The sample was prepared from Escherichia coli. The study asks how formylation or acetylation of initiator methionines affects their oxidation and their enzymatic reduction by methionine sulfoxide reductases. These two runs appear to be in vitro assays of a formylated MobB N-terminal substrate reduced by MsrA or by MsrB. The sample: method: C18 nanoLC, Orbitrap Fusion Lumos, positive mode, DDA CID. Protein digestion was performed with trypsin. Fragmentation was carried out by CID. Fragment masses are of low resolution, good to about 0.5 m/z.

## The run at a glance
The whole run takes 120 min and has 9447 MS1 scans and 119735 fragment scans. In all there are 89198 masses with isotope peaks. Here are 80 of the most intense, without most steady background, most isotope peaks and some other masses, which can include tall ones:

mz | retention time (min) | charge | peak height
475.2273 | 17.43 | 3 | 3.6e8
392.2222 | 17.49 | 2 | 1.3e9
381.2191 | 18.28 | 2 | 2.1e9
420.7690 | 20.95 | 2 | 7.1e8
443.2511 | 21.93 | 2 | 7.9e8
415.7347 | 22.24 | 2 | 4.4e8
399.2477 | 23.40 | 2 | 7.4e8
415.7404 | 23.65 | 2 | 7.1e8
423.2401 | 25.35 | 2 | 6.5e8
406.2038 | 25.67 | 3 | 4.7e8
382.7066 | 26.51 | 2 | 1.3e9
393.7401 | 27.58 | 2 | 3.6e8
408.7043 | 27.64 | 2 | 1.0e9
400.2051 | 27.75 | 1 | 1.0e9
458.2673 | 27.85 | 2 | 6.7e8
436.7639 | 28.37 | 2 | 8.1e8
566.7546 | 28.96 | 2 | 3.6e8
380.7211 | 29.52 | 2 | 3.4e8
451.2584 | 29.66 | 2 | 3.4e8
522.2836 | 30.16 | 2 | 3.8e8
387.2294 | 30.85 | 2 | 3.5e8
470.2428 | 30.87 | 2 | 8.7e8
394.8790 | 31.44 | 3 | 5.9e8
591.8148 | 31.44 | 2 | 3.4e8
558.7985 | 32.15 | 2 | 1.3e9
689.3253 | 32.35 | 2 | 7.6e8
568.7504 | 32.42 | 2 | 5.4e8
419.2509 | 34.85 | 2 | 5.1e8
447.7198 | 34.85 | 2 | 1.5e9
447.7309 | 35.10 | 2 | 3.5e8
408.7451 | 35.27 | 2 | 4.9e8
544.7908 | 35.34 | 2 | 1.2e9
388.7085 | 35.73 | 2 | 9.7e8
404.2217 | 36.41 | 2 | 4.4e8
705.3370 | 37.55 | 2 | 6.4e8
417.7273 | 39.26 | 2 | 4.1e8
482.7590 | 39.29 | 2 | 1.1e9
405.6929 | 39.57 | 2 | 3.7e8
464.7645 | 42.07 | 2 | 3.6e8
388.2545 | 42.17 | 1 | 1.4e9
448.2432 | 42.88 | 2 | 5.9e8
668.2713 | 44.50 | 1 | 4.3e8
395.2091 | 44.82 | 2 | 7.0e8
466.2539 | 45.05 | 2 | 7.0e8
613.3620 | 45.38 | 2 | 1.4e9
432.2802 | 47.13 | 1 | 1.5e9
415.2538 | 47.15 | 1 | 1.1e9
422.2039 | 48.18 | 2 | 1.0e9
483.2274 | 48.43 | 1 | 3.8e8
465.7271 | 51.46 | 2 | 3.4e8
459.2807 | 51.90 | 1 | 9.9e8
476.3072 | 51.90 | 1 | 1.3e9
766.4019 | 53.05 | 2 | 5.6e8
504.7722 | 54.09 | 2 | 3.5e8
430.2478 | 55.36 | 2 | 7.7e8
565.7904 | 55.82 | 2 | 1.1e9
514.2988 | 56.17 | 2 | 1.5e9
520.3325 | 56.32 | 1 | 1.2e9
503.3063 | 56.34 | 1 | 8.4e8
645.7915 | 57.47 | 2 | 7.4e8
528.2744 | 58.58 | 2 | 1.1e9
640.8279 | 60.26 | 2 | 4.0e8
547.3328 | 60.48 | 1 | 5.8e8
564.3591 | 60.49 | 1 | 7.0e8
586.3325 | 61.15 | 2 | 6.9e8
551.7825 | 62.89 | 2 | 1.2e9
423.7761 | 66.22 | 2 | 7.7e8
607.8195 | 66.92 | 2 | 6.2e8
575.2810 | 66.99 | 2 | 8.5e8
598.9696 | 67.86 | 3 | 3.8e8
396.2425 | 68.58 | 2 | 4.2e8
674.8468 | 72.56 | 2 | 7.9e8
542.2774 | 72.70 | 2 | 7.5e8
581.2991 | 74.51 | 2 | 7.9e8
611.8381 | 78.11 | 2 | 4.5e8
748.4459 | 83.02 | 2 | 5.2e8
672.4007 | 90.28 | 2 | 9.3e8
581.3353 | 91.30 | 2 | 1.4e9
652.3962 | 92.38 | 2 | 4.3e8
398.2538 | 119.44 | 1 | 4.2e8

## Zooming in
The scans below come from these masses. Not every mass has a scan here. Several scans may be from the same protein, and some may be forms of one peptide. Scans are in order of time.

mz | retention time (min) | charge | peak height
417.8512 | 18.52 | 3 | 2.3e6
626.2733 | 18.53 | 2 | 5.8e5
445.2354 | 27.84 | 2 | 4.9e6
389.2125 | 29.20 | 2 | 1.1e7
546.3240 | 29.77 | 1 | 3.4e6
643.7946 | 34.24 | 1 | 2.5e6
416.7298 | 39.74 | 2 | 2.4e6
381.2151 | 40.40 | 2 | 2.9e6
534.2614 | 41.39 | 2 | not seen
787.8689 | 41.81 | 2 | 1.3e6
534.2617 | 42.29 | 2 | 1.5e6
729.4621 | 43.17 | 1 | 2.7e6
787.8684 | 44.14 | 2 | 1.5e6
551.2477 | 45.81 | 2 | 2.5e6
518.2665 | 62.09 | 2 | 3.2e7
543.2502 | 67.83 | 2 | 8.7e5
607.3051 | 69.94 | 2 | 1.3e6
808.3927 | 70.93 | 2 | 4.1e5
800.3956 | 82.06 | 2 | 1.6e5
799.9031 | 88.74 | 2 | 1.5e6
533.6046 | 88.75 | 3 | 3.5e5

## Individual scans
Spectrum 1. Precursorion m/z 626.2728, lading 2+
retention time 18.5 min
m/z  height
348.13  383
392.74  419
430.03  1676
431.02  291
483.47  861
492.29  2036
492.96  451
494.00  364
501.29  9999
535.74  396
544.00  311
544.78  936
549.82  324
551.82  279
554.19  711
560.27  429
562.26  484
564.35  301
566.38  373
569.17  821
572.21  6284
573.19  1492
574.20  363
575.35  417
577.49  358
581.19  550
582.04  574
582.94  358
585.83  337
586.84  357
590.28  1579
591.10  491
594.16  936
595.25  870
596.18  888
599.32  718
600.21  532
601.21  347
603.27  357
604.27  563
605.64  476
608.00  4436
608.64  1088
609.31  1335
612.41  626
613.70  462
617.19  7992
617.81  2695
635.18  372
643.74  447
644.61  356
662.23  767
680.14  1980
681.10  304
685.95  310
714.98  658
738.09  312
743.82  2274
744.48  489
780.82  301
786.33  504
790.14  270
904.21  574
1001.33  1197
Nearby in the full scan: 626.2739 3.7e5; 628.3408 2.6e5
Interpretation: YSPNW(+31.99)SHSNK (very likely)
Source protein: Cytochrome bo(3) ubiquinol oxidase subunit 2 (cyoA, P0ABJ1)
Identified fragments: 492.29 -> y8-H2O^2, 501.29 -> y8^2, 544.78 -> y9^2, 554.19 -> y5-H2O, 572.21 -> y5, 573.19 -> y5 13C, 617.19 -> p-H2O^2, 662.23 -> b5-H2O, 680.14 -> b5, 681.10 -> b5 13C, 1001.33 -> y8

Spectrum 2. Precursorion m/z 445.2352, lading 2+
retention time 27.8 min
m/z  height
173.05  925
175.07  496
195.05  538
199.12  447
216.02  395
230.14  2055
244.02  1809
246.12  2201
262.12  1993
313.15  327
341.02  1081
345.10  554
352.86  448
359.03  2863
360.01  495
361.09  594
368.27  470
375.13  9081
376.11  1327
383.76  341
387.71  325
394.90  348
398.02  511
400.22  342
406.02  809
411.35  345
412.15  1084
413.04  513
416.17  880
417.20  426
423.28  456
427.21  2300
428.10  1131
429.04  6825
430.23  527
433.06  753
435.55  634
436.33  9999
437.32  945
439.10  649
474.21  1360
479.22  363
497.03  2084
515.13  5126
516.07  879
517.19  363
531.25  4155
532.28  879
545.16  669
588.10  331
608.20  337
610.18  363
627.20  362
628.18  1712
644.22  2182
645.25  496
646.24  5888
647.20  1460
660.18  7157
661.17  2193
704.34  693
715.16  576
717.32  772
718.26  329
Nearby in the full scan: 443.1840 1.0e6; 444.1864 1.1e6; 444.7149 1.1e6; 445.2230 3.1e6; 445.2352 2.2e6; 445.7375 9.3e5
Interpretation: TQDAIDVK (very likely)
Source protein: HTH-type transcriptional regulator IscR (iscR, P0AGL0)
Identified fragments: 230.14 -> b2, 246.12 -> y2, 345.10 -> b3, 361.09 -> y3, 398.02 -> b4-H2O, 416.17 -> b4, 436.33 -> p-H2O^2, 474.21 -> y4, 627.20 -> b6-NH3, 644.22 -> b6, 645.25 -> b6 13C, 660.18 -> y6, 661.17 -> y6 13C

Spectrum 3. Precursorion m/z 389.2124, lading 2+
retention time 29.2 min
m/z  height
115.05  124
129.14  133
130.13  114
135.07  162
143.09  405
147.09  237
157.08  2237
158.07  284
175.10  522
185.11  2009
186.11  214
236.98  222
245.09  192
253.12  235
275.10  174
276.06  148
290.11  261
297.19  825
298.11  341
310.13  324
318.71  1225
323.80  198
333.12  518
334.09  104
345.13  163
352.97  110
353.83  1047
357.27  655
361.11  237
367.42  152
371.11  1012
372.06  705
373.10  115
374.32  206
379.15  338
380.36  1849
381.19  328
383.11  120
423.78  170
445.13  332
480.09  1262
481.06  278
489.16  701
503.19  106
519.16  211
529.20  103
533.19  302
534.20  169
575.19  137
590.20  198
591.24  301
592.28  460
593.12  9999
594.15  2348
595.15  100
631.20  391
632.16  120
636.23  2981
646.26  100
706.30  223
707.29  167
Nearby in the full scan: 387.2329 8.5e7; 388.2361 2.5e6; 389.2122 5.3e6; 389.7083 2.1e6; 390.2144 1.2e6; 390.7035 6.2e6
Interpretation: ALLM(+15.99)GEK (near certain)
Source protein: Multiphosphoryl transfer protein (fruB, P69812)
Identified fragments: 147.09 -> y1, 157.08 -> a2, 185.11 -> b2, 297.19 -> y5^2, 298.11 -> b3, 333.12 -> y3, 353.83 -> y6^2, 380.36 -> p-H2O^2, 445.13 -> b4, 480.09 -> y4, 481.06 -> y4 13C, 593.12 -> y5, 594.15 -> y5 13C, 631.20 -> b6, 632.16 -> b6 13C, 706.30 -> y6

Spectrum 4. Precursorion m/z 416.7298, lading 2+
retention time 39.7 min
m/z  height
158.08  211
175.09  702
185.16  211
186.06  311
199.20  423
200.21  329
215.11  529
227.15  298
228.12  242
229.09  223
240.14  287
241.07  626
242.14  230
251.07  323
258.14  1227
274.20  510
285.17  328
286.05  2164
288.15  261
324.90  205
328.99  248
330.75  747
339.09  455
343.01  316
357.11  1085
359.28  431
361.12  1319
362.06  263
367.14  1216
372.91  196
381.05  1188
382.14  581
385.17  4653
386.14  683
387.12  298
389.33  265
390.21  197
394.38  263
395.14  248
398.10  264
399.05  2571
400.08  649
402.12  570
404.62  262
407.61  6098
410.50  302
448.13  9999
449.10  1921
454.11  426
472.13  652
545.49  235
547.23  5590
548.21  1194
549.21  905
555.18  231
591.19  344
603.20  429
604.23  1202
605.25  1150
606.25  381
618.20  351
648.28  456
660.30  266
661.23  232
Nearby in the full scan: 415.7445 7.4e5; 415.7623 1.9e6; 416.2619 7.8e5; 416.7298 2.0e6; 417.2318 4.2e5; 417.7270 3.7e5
Interpretation: N(+0.98)GLVSSVR (near certain)
Source protein: HTH-type transcriptional regulator IscR (iscR, P0AGL0)
Identified fragments: 175.09 -> y1, 258.14 -> a3, 286.05 -> b3, 357.11 -> a4, 361.12 -> y3, 362.06 -> y3 13C, 367.14 -> b4-H2O, 385.17 -> b4, 386.14 -> b4 13C, 407.61 -> p-H2O^2, 448.13 -> y4, 449.10 -> y4 13C, 454.11 -> b5-H2O, 472.13 -> b5, 547.23 -> y5, 548.21 -> y5 13C, 660.30 -> y6

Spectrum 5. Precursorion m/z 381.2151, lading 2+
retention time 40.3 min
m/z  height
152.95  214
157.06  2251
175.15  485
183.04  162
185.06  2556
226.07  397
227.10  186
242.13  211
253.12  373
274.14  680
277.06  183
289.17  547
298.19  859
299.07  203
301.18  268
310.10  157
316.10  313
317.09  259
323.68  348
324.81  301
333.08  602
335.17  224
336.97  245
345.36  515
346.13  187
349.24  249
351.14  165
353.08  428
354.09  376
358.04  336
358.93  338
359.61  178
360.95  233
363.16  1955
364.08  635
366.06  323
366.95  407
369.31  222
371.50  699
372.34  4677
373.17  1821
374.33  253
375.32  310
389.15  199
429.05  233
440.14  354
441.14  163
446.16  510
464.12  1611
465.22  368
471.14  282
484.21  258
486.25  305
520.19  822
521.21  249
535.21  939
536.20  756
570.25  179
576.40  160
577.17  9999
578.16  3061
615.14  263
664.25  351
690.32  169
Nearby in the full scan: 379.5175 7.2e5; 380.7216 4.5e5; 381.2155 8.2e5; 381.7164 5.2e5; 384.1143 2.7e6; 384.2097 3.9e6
Against scan 3, the neutral mass is about 15.99 Da lighter. Shared peaks include that scan's b2, b3 and y3. Shifted by that mass: scan 3's y4 to 464.12, y5 to 577.17.
Interpretation: ALLMGEK (very likely)
Source protein: Multiphosphoryl transfer protein (fruB, P69812)
Identified fragments: 157.06 -> a2, 185.06 -> b2, 298.19 -> b3, 316.10 -> y3-NH3, 333.08 -> y3, 372.34 -> p-H2O^2, 446.16 -> y4-H2O, 464.12 -> y4, 465.22 -> y4 13C, 486.25 -> b5, 577.17 -> y5, 578.16 -> y5 13C

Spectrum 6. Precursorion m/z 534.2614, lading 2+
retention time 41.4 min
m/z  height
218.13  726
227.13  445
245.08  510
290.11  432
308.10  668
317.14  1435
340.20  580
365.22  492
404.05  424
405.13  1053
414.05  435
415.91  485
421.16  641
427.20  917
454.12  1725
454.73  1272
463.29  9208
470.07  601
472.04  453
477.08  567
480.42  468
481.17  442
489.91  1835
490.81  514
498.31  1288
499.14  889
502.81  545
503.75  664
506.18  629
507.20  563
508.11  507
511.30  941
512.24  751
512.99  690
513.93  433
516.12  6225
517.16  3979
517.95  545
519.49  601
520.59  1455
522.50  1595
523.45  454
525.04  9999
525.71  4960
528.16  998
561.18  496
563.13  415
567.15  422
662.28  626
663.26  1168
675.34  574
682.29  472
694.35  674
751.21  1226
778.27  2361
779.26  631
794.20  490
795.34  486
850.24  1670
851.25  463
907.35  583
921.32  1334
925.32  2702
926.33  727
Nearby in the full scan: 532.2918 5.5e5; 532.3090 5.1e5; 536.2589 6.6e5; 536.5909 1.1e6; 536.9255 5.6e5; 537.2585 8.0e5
Interpretation: AAFDQW(+31.99)VAK (very likely)
Source protein: Cytochrome bo(3) ubiquinol oxidase subunit 2 (cyoA, P0ABJ1)
Identified fragments: 218.13 -> y2, 290.11 -> b3, 317.14 -> y3, 405.13 -> b4, 454.12 -> y7-H2O^2, 463.29 -> y7^2, 516.12 -> b5-NH3, 525.04 -> p-H2O^2, 663.26 -> y5, 751.21 -> b6, 778.27 -> y6, 779.26 -> y6 13C, 850.24 -> b7, 851.25 -> b7 13C, 907.35 -> y7-H2O, 921.32 -> b8, 925.32 -> y7, 926.33 -> y7 13C

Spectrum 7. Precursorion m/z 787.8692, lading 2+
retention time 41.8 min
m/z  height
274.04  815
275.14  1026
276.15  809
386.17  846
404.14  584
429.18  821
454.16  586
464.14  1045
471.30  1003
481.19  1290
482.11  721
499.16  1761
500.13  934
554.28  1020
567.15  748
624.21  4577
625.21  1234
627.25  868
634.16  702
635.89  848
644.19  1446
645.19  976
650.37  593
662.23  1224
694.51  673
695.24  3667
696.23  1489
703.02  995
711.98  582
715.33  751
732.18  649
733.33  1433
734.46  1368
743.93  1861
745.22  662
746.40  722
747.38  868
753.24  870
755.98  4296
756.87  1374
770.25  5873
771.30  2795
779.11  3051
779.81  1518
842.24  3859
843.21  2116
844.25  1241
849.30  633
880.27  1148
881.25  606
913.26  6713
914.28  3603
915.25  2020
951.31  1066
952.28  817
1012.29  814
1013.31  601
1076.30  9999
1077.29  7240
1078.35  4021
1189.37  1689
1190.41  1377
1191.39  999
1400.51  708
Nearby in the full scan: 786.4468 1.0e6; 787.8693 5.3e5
Interpretation: LGSQIYAM(+15.99)AGM(+31.99)QTR (very likely)
Source protein: Cytochrome bo(3) ubiquinol oxidase subunit 2 (cyoA, P0ABJ1)
Identified fragments: 386.17 -> b4, 404.14 -> y3, 481.19 -> b5-H2O, 499.16 -> b5, 567.15 -> y4, 624.21 -> y5, 625.21 -> y5 13C, 634.16 -> a6, 644.19 -> b6-H2O, 662.23 -> b6, 695.24 -> y6, 696.23 -> y6 13C, 715.33 -> b7-H2O, 733.33 -> b7, 779.11 -> p-H2O^2, 842.24 -> y7, 843.21 -> y7 13C, 880.27 -> b8, 881.25 -> b8 13C, 913.26 -> y8, 914.28 -> y8 13C, 951.31 -> b9, 952.28 -> b9 13C, 1076.30 -> y9, 1077.29 -> y9 13C, 1189.37 -> y10, 1190.41 -> y10 13C, 1400.51 -> b13

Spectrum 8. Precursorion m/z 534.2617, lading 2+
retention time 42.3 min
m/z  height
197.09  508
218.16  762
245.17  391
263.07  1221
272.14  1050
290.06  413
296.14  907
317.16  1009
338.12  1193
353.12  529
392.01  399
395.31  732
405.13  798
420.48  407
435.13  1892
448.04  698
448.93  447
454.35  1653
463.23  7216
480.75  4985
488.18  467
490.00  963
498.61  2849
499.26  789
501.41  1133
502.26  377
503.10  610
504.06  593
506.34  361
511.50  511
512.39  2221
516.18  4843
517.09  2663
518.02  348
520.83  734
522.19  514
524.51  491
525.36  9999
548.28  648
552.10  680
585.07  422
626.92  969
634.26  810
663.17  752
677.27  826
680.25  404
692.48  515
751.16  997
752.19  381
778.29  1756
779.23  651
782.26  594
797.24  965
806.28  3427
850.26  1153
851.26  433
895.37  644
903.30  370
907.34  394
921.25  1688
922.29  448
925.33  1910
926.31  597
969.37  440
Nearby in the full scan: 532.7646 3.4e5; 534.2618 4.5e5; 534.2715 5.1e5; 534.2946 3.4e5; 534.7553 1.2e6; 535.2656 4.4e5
Same precursor as scan 6. The peaks in common include scan 6's b7, b8, y2, y3, y5, y6, y7 and y7^2.
Interpretation: AAFDQW(+31.99)VAK (likely)
Source protein: Cytochrome bo(3) ubiquinol oxidase subunit 2 (cyoA, P0ABJ1), if the peptide is right
Identified fragments: 218.16 -> y2, 272.14 -> b3-H2O, 290.06 -> b3, 317.16 -> y3, 405.13 -> b4, 454.35 -> y7-H2O^2, 463.23 -> y7^2, 498.61 -> y8^2, 516.18 -> b5-NH3, 525.36 -> p-H2O^2, 663.17 -> y5, 751.16 -> b6, 752.19 -> b6 13C, 778.29 -> y6, 779.23 -> y6 13C, 850.26 -> b7, 851.26 -> b7 13C, 903.30 -> b8-H2O, 907.34 -> y7-H2O, 921.25 -> b8, 922.29 -> b8 13C, 925.33 -> y7, 926.31 -> y7 13C

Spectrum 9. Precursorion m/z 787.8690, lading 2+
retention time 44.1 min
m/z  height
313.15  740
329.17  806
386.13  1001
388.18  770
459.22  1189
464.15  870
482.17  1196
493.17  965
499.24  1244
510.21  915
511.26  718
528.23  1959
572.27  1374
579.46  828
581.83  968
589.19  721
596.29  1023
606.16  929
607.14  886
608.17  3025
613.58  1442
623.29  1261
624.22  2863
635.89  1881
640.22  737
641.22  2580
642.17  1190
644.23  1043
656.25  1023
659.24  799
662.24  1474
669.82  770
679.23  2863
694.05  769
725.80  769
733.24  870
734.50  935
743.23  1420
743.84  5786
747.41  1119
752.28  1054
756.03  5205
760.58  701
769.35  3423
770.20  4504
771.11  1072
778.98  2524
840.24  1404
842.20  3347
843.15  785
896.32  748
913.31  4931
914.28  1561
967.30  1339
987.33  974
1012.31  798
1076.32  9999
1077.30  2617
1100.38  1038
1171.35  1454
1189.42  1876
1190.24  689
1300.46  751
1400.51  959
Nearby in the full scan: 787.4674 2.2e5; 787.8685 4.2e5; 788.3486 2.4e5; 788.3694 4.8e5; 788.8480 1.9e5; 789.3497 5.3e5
Same precursor as scan 7, but 2 min later. A modification may sit on another residue here, which would move the fragments between the two sites. Recurring here: scan 7's b5, b6, b7, b13, y7, y8, y9 and y10.
Interpretation: LGSQIYAM(+31.99)AGM(+15.99)QTR (very likely)
Source protein: Cytochrome bo(3) ubiquinol oxidase subunit 2 (cyoA, P0ABJ1)
Identified fragments: 386.13 -> b4, 482.17 -> b5-NH3, 499.24 -> b5, 608.17 -> y5, 644.23 -> b6-H2O, 659.24 -> y11^2, 662.24 -> b6, 679.23 -> y6, 733.24 -> b7, 778.98 -> p-H2O^2, 842.20 -> y7, 843.15 -> y7 13C, 896.32 -> b8, 913.31 -> y8, 914.28 -> y8 13C, 967.30 -> b9, 1076.32 -> y9, 1077.30 -> y9 13C, 1171.35 -> b11, 1189.42 -> y10, 1190.24 -> y10 13C, 1300.46 -> y11-NH3, 1400.51 -> b13

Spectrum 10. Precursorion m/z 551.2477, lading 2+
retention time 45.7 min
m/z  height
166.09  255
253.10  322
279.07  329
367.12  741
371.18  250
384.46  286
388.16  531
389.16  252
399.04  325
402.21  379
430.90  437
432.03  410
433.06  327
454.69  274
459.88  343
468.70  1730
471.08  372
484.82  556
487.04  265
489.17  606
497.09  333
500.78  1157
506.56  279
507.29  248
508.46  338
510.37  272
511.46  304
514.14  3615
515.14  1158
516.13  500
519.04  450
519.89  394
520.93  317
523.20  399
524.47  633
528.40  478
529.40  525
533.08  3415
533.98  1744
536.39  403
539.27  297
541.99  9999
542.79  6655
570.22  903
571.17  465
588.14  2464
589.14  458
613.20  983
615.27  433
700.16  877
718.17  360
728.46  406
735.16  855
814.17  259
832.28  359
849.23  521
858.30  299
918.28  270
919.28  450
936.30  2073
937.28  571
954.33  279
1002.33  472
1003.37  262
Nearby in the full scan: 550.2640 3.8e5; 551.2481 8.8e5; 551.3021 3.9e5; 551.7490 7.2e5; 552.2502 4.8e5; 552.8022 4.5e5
Interpretation: VTSNSVM(+15.99)NSF (near certain)
Source protein: Cytochrome bo(3) ubiquinol oxidase subunit 2 (cyoA, P0ABJ1)
Identified fragments: 166.09 -> y1, 253.10 -> y2, 367.12 -> y3, 402.21 -> b4, 471.08 -> b5-H2O, 489.17 -> b5, 497.09 -> y4-NH3, 514.14 -> y4, 515.14 -> y4 13C, 541.99 -> p-H2O^2, 570.22 -> b6-H2O, 588.14 -> b6, 589.14 -> b6 13C, 613.20 -> y5, 700.16 -> y6, 718.17 -> b7-NH3, 735.16 -> b7, 814.17 -> y7, 832.28 -> b8-NH3, 849.23 -> b8, 918.28 -> b9-H2O, 919.28 -> b9-NH3, 936.30 -> b9, 937.28 -> b9 13C, 1002.33 -> y9, 1003.37 -> y9 13C

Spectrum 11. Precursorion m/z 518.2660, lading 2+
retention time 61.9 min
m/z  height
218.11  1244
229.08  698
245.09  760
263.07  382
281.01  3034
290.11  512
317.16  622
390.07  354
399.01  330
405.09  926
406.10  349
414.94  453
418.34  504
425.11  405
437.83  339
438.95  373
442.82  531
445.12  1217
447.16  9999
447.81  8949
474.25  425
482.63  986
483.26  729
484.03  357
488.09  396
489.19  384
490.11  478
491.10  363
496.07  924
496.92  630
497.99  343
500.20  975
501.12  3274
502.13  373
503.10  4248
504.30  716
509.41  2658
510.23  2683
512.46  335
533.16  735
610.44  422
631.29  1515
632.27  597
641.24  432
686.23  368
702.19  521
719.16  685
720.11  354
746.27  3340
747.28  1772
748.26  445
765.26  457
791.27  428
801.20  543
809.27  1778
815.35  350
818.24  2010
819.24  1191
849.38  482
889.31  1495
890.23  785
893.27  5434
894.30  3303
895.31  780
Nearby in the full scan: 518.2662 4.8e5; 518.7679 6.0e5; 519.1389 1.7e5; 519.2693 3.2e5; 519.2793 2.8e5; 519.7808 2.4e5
Compared with scan 6, the neutral mass is about 31.99 Da lighter. Shared peaks include scan 6's b3, b4, y2 and y3. Moved by the same mass: scan 6's b6 to 719.16, b7 to 818.24, b8 to 889.31, y5 to 631.29, y6 to 746.27.
Interpretation: AAFDQWVAK (near certain)
Source protein: Cytochrome bo(3) ubiquinol oxidase subunit 2 (cyoA, P0ABJ1)
Identified fragments: 218.11 -> y2, 290.11 -> b3, 317.16 -> y3, 405.09 -> b4, 406.10 -> b4 13C, 447.16 -> y7^2, 482.63 -> y8^2, 503.10 -> y4, 509.41 -> p-H2O^2, 533.16 -> b5, 631.29 -> y5, 632.27 -> y5 13C, 702.19 -> b6-NH3, 719.16 -> b6, 720.11 -> b6 13C, 746.27 -> y6, 747.28 -> y6 13C, 801.20 -> b7-NH3, 818.24 -> b7, 819.24 -> b7 13C, 889.31 -> b8, 890.23 -> b8 13C, 893.27 -> y7, 894.30 -> y7 13C

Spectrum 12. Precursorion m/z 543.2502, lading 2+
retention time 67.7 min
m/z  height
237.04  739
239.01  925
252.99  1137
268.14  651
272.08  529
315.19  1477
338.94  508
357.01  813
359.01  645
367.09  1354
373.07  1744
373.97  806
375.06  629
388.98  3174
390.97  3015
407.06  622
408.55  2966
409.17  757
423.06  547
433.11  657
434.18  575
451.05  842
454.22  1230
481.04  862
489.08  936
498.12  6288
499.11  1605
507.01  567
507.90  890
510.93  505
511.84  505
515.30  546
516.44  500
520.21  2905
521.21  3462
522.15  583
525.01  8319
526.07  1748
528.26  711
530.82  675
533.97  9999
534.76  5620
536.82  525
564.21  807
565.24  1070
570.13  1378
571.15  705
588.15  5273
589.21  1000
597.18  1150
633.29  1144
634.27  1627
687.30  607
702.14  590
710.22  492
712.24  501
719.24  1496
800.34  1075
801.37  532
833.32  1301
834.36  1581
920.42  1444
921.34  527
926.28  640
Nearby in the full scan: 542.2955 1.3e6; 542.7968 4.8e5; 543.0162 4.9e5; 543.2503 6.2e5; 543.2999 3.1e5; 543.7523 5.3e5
Compared with scan 10, the neutral mass is about 16.00 Da lighter. The peaks in common include scan 10's b5, b6, y2 and y3. Moved by the same mass: scan 10's b7 to 719.24, b8 to 833.32, b9 to 920.42, y4 to 498.12, y5 to 597.18.
Interpretation: VTSNSVMNSF (near certain)
Source protein: Cytochrome bo(3) ubiquinol oxidase subunit 2 (cyoA, P0ABJ1)
Identified fragments: 252.99 -> y2, 367.09 -> y3, 481.04 -> y4-NH3, 489.08 -> b5, 498.12 -> y4, 499.11 -> y4 13C, 533.97 -> p-H2O^2, 570.13 -> b6-H2O, 588.15 -> b6, 589.21 -> b6 13C, 597.18 -> y5, 702.14 -> b7-NH3, 719.24 -> b7, 833.32 -> b8, 920.42 -> b9, 921.34 -> b9 13C

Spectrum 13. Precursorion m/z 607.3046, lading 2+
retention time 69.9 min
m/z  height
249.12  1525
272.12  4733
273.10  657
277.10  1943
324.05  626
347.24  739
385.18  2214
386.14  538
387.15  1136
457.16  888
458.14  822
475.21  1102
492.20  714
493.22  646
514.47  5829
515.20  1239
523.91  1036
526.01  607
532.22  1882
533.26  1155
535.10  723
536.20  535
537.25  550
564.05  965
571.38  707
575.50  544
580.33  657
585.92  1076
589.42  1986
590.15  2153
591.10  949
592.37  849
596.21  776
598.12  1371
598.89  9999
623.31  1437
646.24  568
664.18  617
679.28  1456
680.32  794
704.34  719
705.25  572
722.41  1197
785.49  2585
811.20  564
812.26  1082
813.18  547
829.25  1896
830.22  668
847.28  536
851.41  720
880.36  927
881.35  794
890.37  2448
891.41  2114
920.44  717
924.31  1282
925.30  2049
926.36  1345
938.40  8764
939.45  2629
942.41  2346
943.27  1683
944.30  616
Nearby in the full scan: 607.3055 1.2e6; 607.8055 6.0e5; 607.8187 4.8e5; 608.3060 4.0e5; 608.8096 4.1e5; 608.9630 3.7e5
Interpretation: SVM(+15.99)NSFFIPR (near certain)
Source protein: Cytochrome bo(3) ubiquinol oxidase subunit 2 (cyoA, P0ABJ1)
Identified fragments: 272.12 -> y2, 385.18 -> y3, 386.14 -> y3 13C, 514.47 -> y8^2, 515.20 -> y4-NH3, 532.22 -> y4, 535.10 -> b5, 598.12 -> p-H2O^2, 664.18 -> b6-H2O, 679.28 -> y5, 680.32 -> y5 13C, 811.20 -> b7-H2O, 812.26 -> b7-NH3, 813.18 -> b7-NH3 13C, 829.25 -> b7, 830.22 -> b7 13C, 880.36 -> y7, 924.31 -> b8-H2O, 925.30 -> b8-NH3, 926.36 -> b8-NH3 13C, 942.41 -> b8, 943.27 -> b8 13C

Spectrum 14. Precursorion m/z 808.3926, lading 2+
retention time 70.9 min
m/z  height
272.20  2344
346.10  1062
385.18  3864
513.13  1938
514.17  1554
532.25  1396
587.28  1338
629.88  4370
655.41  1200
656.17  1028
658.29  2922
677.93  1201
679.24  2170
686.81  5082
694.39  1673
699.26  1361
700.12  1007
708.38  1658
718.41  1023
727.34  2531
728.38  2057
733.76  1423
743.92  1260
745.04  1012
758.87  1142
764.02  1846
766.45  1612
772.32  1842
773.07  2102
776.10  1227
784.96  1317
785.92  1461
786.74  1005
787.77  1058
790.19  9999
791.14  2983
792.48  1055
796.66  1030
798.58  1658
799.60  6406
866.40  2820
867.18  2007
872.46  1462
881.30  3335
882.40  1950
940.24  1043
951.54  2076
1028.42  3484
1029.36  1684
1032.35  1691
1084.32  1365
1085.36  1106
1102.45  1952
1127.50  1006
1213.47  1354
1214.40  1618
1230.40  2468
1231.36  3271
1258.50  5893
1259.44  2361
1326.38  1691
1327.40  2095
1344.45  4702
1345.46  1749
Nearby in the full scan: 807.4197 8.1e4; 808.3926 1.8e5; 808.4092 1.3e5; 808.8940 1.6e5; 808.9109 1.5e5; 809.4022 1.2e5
Against scan 13, this peptide measures about 402.18 Da heavier. Shared peaks include that scan's y3, y4 and y5. Shifted by that mass: that scan's b7 to 1231.36 (b11 here), b8 to 1344.45 (b12 here).
Interpretation: VTSNSVM(+15.99)N(+0.98)SFFIPR (near certain)
Source protein: Cytochrome bo(3) ubiquinol oxidase subunit 2 (cyoA, P0ABJ1)
Identified fragments: 385.18 -> y3, 532.25 -> y4, 679.24 -> y5, 708.38 -> y12^2, 758.87 -> y13^2, 799.60 -> p-H2O^2, 881.30 -> y7, 882.40 -> y7 13C, 1028.42 -> y8, 1029.36 -> y8 13C, 1084.32 -> b10, 1085.36 -> b10 13C, 1127.50 -> y9, 1213.47 -> b11-H2O, 1214.40 -> y10 or b11-NH3, 1231.36 -> b11, 1326.38 -> b12-H2O, 1327.40 -> b12-NH3, 1344.45 -> b12, 1345.46 -> b12 13C

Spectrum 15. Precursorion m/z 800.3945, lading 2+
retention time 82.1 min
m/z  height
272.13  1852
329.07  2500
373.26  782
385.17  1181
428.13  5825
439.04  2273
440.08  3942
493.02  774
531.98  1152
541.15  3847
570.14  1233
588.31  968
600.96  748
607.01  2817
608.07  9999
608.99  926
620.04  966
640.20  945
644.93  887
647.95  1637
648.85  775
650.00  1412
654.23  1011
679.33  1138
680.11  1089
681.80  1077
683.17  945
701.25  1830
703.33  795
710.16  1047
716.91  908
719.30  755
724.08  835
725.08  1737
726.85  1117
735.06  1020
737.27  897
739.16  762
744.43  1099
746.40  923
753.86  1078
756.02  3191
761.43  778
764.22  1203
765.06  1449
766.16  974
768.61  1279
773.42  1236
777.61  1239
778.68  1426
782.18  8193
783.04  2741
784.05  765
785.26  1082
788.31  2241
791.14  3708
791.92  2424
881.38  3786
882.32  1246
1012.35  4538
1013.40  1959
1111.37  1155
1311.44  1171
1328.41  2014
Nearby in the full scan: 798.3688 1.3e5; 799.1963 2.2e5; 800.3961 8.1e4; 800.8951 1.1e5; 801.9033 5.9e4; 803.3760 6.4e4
Relative to scan 14, this peptide measures about 16.00 Da lighter. Recurring here: that scan's y5 and y7. Shifted by that mass: that scan's b12 to 1328.41, y8 to 1012.35, y9 to 1111.37.
Interpretation: VTSNSVMN(+0.98)SFFIPR (near certain)
Source protein: Cytochrome bo(3) ubiquinol oxidase subunit 2 (cyoA, P0ABJ1)
Identified fragments: 272.13 -> y2, 385.17 -> y3 or b4-NH3, 570.14 -> b6-H2O, 588.31 -> b6, 679.33 -> y5, 701.25 -> b7-H2O, 719.30 -> b7, 791.14 -> p-H2O^2, 881.38 -> y7, 882.32 -> y7 13C, 1012.35 -> y8, 1013.40 -> y8 13C, 1111.37 -> y9, 1311.44 -> b12-NH3, 1328.41 -> b12

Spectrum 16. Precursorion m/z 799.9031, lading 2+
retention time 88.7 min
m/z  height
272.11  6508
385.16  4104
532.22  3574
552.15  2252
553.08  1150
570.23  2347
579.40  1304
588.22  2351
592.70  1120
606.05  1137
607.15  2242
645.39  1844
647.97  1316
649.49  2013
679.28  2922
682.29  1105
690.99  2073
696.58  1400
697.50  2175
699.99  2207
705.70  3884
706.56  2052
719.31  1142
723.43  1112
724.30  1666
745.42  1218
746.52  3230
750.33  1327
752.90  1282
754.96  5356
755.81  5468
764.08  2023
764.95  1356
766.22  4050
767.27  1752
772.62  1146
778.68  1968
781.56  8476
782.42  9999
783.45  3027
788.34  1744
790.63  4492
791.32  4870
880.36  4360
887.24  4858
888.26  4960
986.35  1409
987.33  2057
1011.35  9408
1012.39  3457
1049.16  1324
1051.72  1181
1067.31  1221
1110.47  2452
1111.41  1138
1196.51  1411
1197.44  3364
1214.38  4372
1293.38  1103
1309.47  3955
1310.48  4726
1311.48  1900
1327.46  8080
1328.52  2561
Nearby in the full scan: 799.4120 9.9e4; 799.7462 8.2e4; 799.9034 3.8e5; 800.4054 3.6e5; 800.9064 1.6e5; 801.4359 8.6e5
Relative to scan 15, the neutral mass is about 0.98 Da lighter. Recurring here: scan 15's b6, b7, y2 and y5.
Interpretation: VTSNSVMNSFFIPR (near certain)
Source protein: Cytochrome bo(3) ubiquinol oxidase subunit 2 (cyoA, P0ABJ1)
Identified fragments: 272.11 -> y2, 385.16 -> y3, 532.22 -> y4, 570.23 -> b6-H2O, 588.22 -> b6, 679.28 -> y5, 699.99 -> y12^2, 719.31 -> b7, 750.33 -> y13^2, 766.22 -> y6, 767.27 -> y6 13C, 791.32 -> p-H2O^2, 880.36 -> y7, 1011.35 -> y8, 1012.39 -> y8 13C, 1067.31 -> b10, 1110.47 -> y9, 1111.41 -> y9 13C, 1196.51 -> b11-H2O, 1197.44 -> y10, 1214.38 -> b11, 1309.47 -> b12-H2O, 1310.48 -> b12-NH3, 1311.48 -> y11, 1327.46 -> b12, 1328.52 -> b12 13C

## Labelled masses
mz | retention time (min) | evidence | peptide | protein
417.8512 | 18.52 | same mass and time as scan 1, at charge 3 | YSPNW(+31.99)SHSNK | cyoA
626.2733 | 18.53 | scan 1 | YSPNW(+31.99)SHSNK | cyoA
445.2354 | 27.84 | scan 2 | TQDAIDVK | iscR
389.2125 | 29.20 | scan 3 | ALLM(+15.99)GEK | fruB
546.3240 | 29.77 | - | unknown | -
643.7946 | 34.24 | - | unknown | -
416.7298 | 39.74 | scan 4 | N(+0.98)GLVSSVR | iscR
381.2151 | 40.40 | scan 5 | ALLMGEK | fruB
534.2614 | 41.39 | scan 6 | AAFDQW(+31.99)VAK | cyoA
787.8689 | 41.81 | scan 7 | LGSQIYAM(+15.99)AGM(+31.99)QTR | cyoA
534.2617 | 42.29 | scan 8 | AAFDQW(+31.99)VAK (uncertain) | cyoA, if the peptide is right
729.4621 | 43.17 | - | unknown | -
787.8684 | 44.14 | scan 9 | LGSQIYAM(+31.99)AGM(+15.99)QTR | cyoA
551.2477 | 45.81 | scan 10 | VTSNSVM(+15.99)NSF | cyoA
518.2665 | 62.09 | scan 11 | AAFDQWVAK | cyoA
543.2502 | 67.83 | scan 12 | VTSNSVMNSF | cyoA
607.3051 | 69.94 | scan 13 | SVM(+15.99)NSFFIPR | cyoA
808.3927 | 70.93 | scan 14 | VTSNSVM(+15.99)N(+0.98)SFFIPR | cyoA
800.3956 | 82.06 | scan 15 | VTSNSVMN(+0.98)SFFIPR | cyoA
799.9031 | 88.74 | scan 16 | VTSNSVMNSFFIPR | cyoA
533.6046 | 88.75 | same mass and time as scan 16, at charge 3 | VTSNSVMNSFFIPR | cyoA

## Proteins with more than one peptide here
- Scans 1, 6, 7, 9, 10, 11, 12, 13, 14, 15 and 16: 6 peptides of Cytochrome bo(3) ubiquinol oxidase subunit 2 (cyoA, P0ABJ1). These scans cover residues 78-87, 165-192 and 229-237 of its 315 residues. Scan 8 may belong here too.
- Scans 2 and 4: 2 peptides of HTH-type transcriptional regulator IscR (iscR, P0AGL0). These scans cover residues 52-59 and 152-159 of its 162 residues.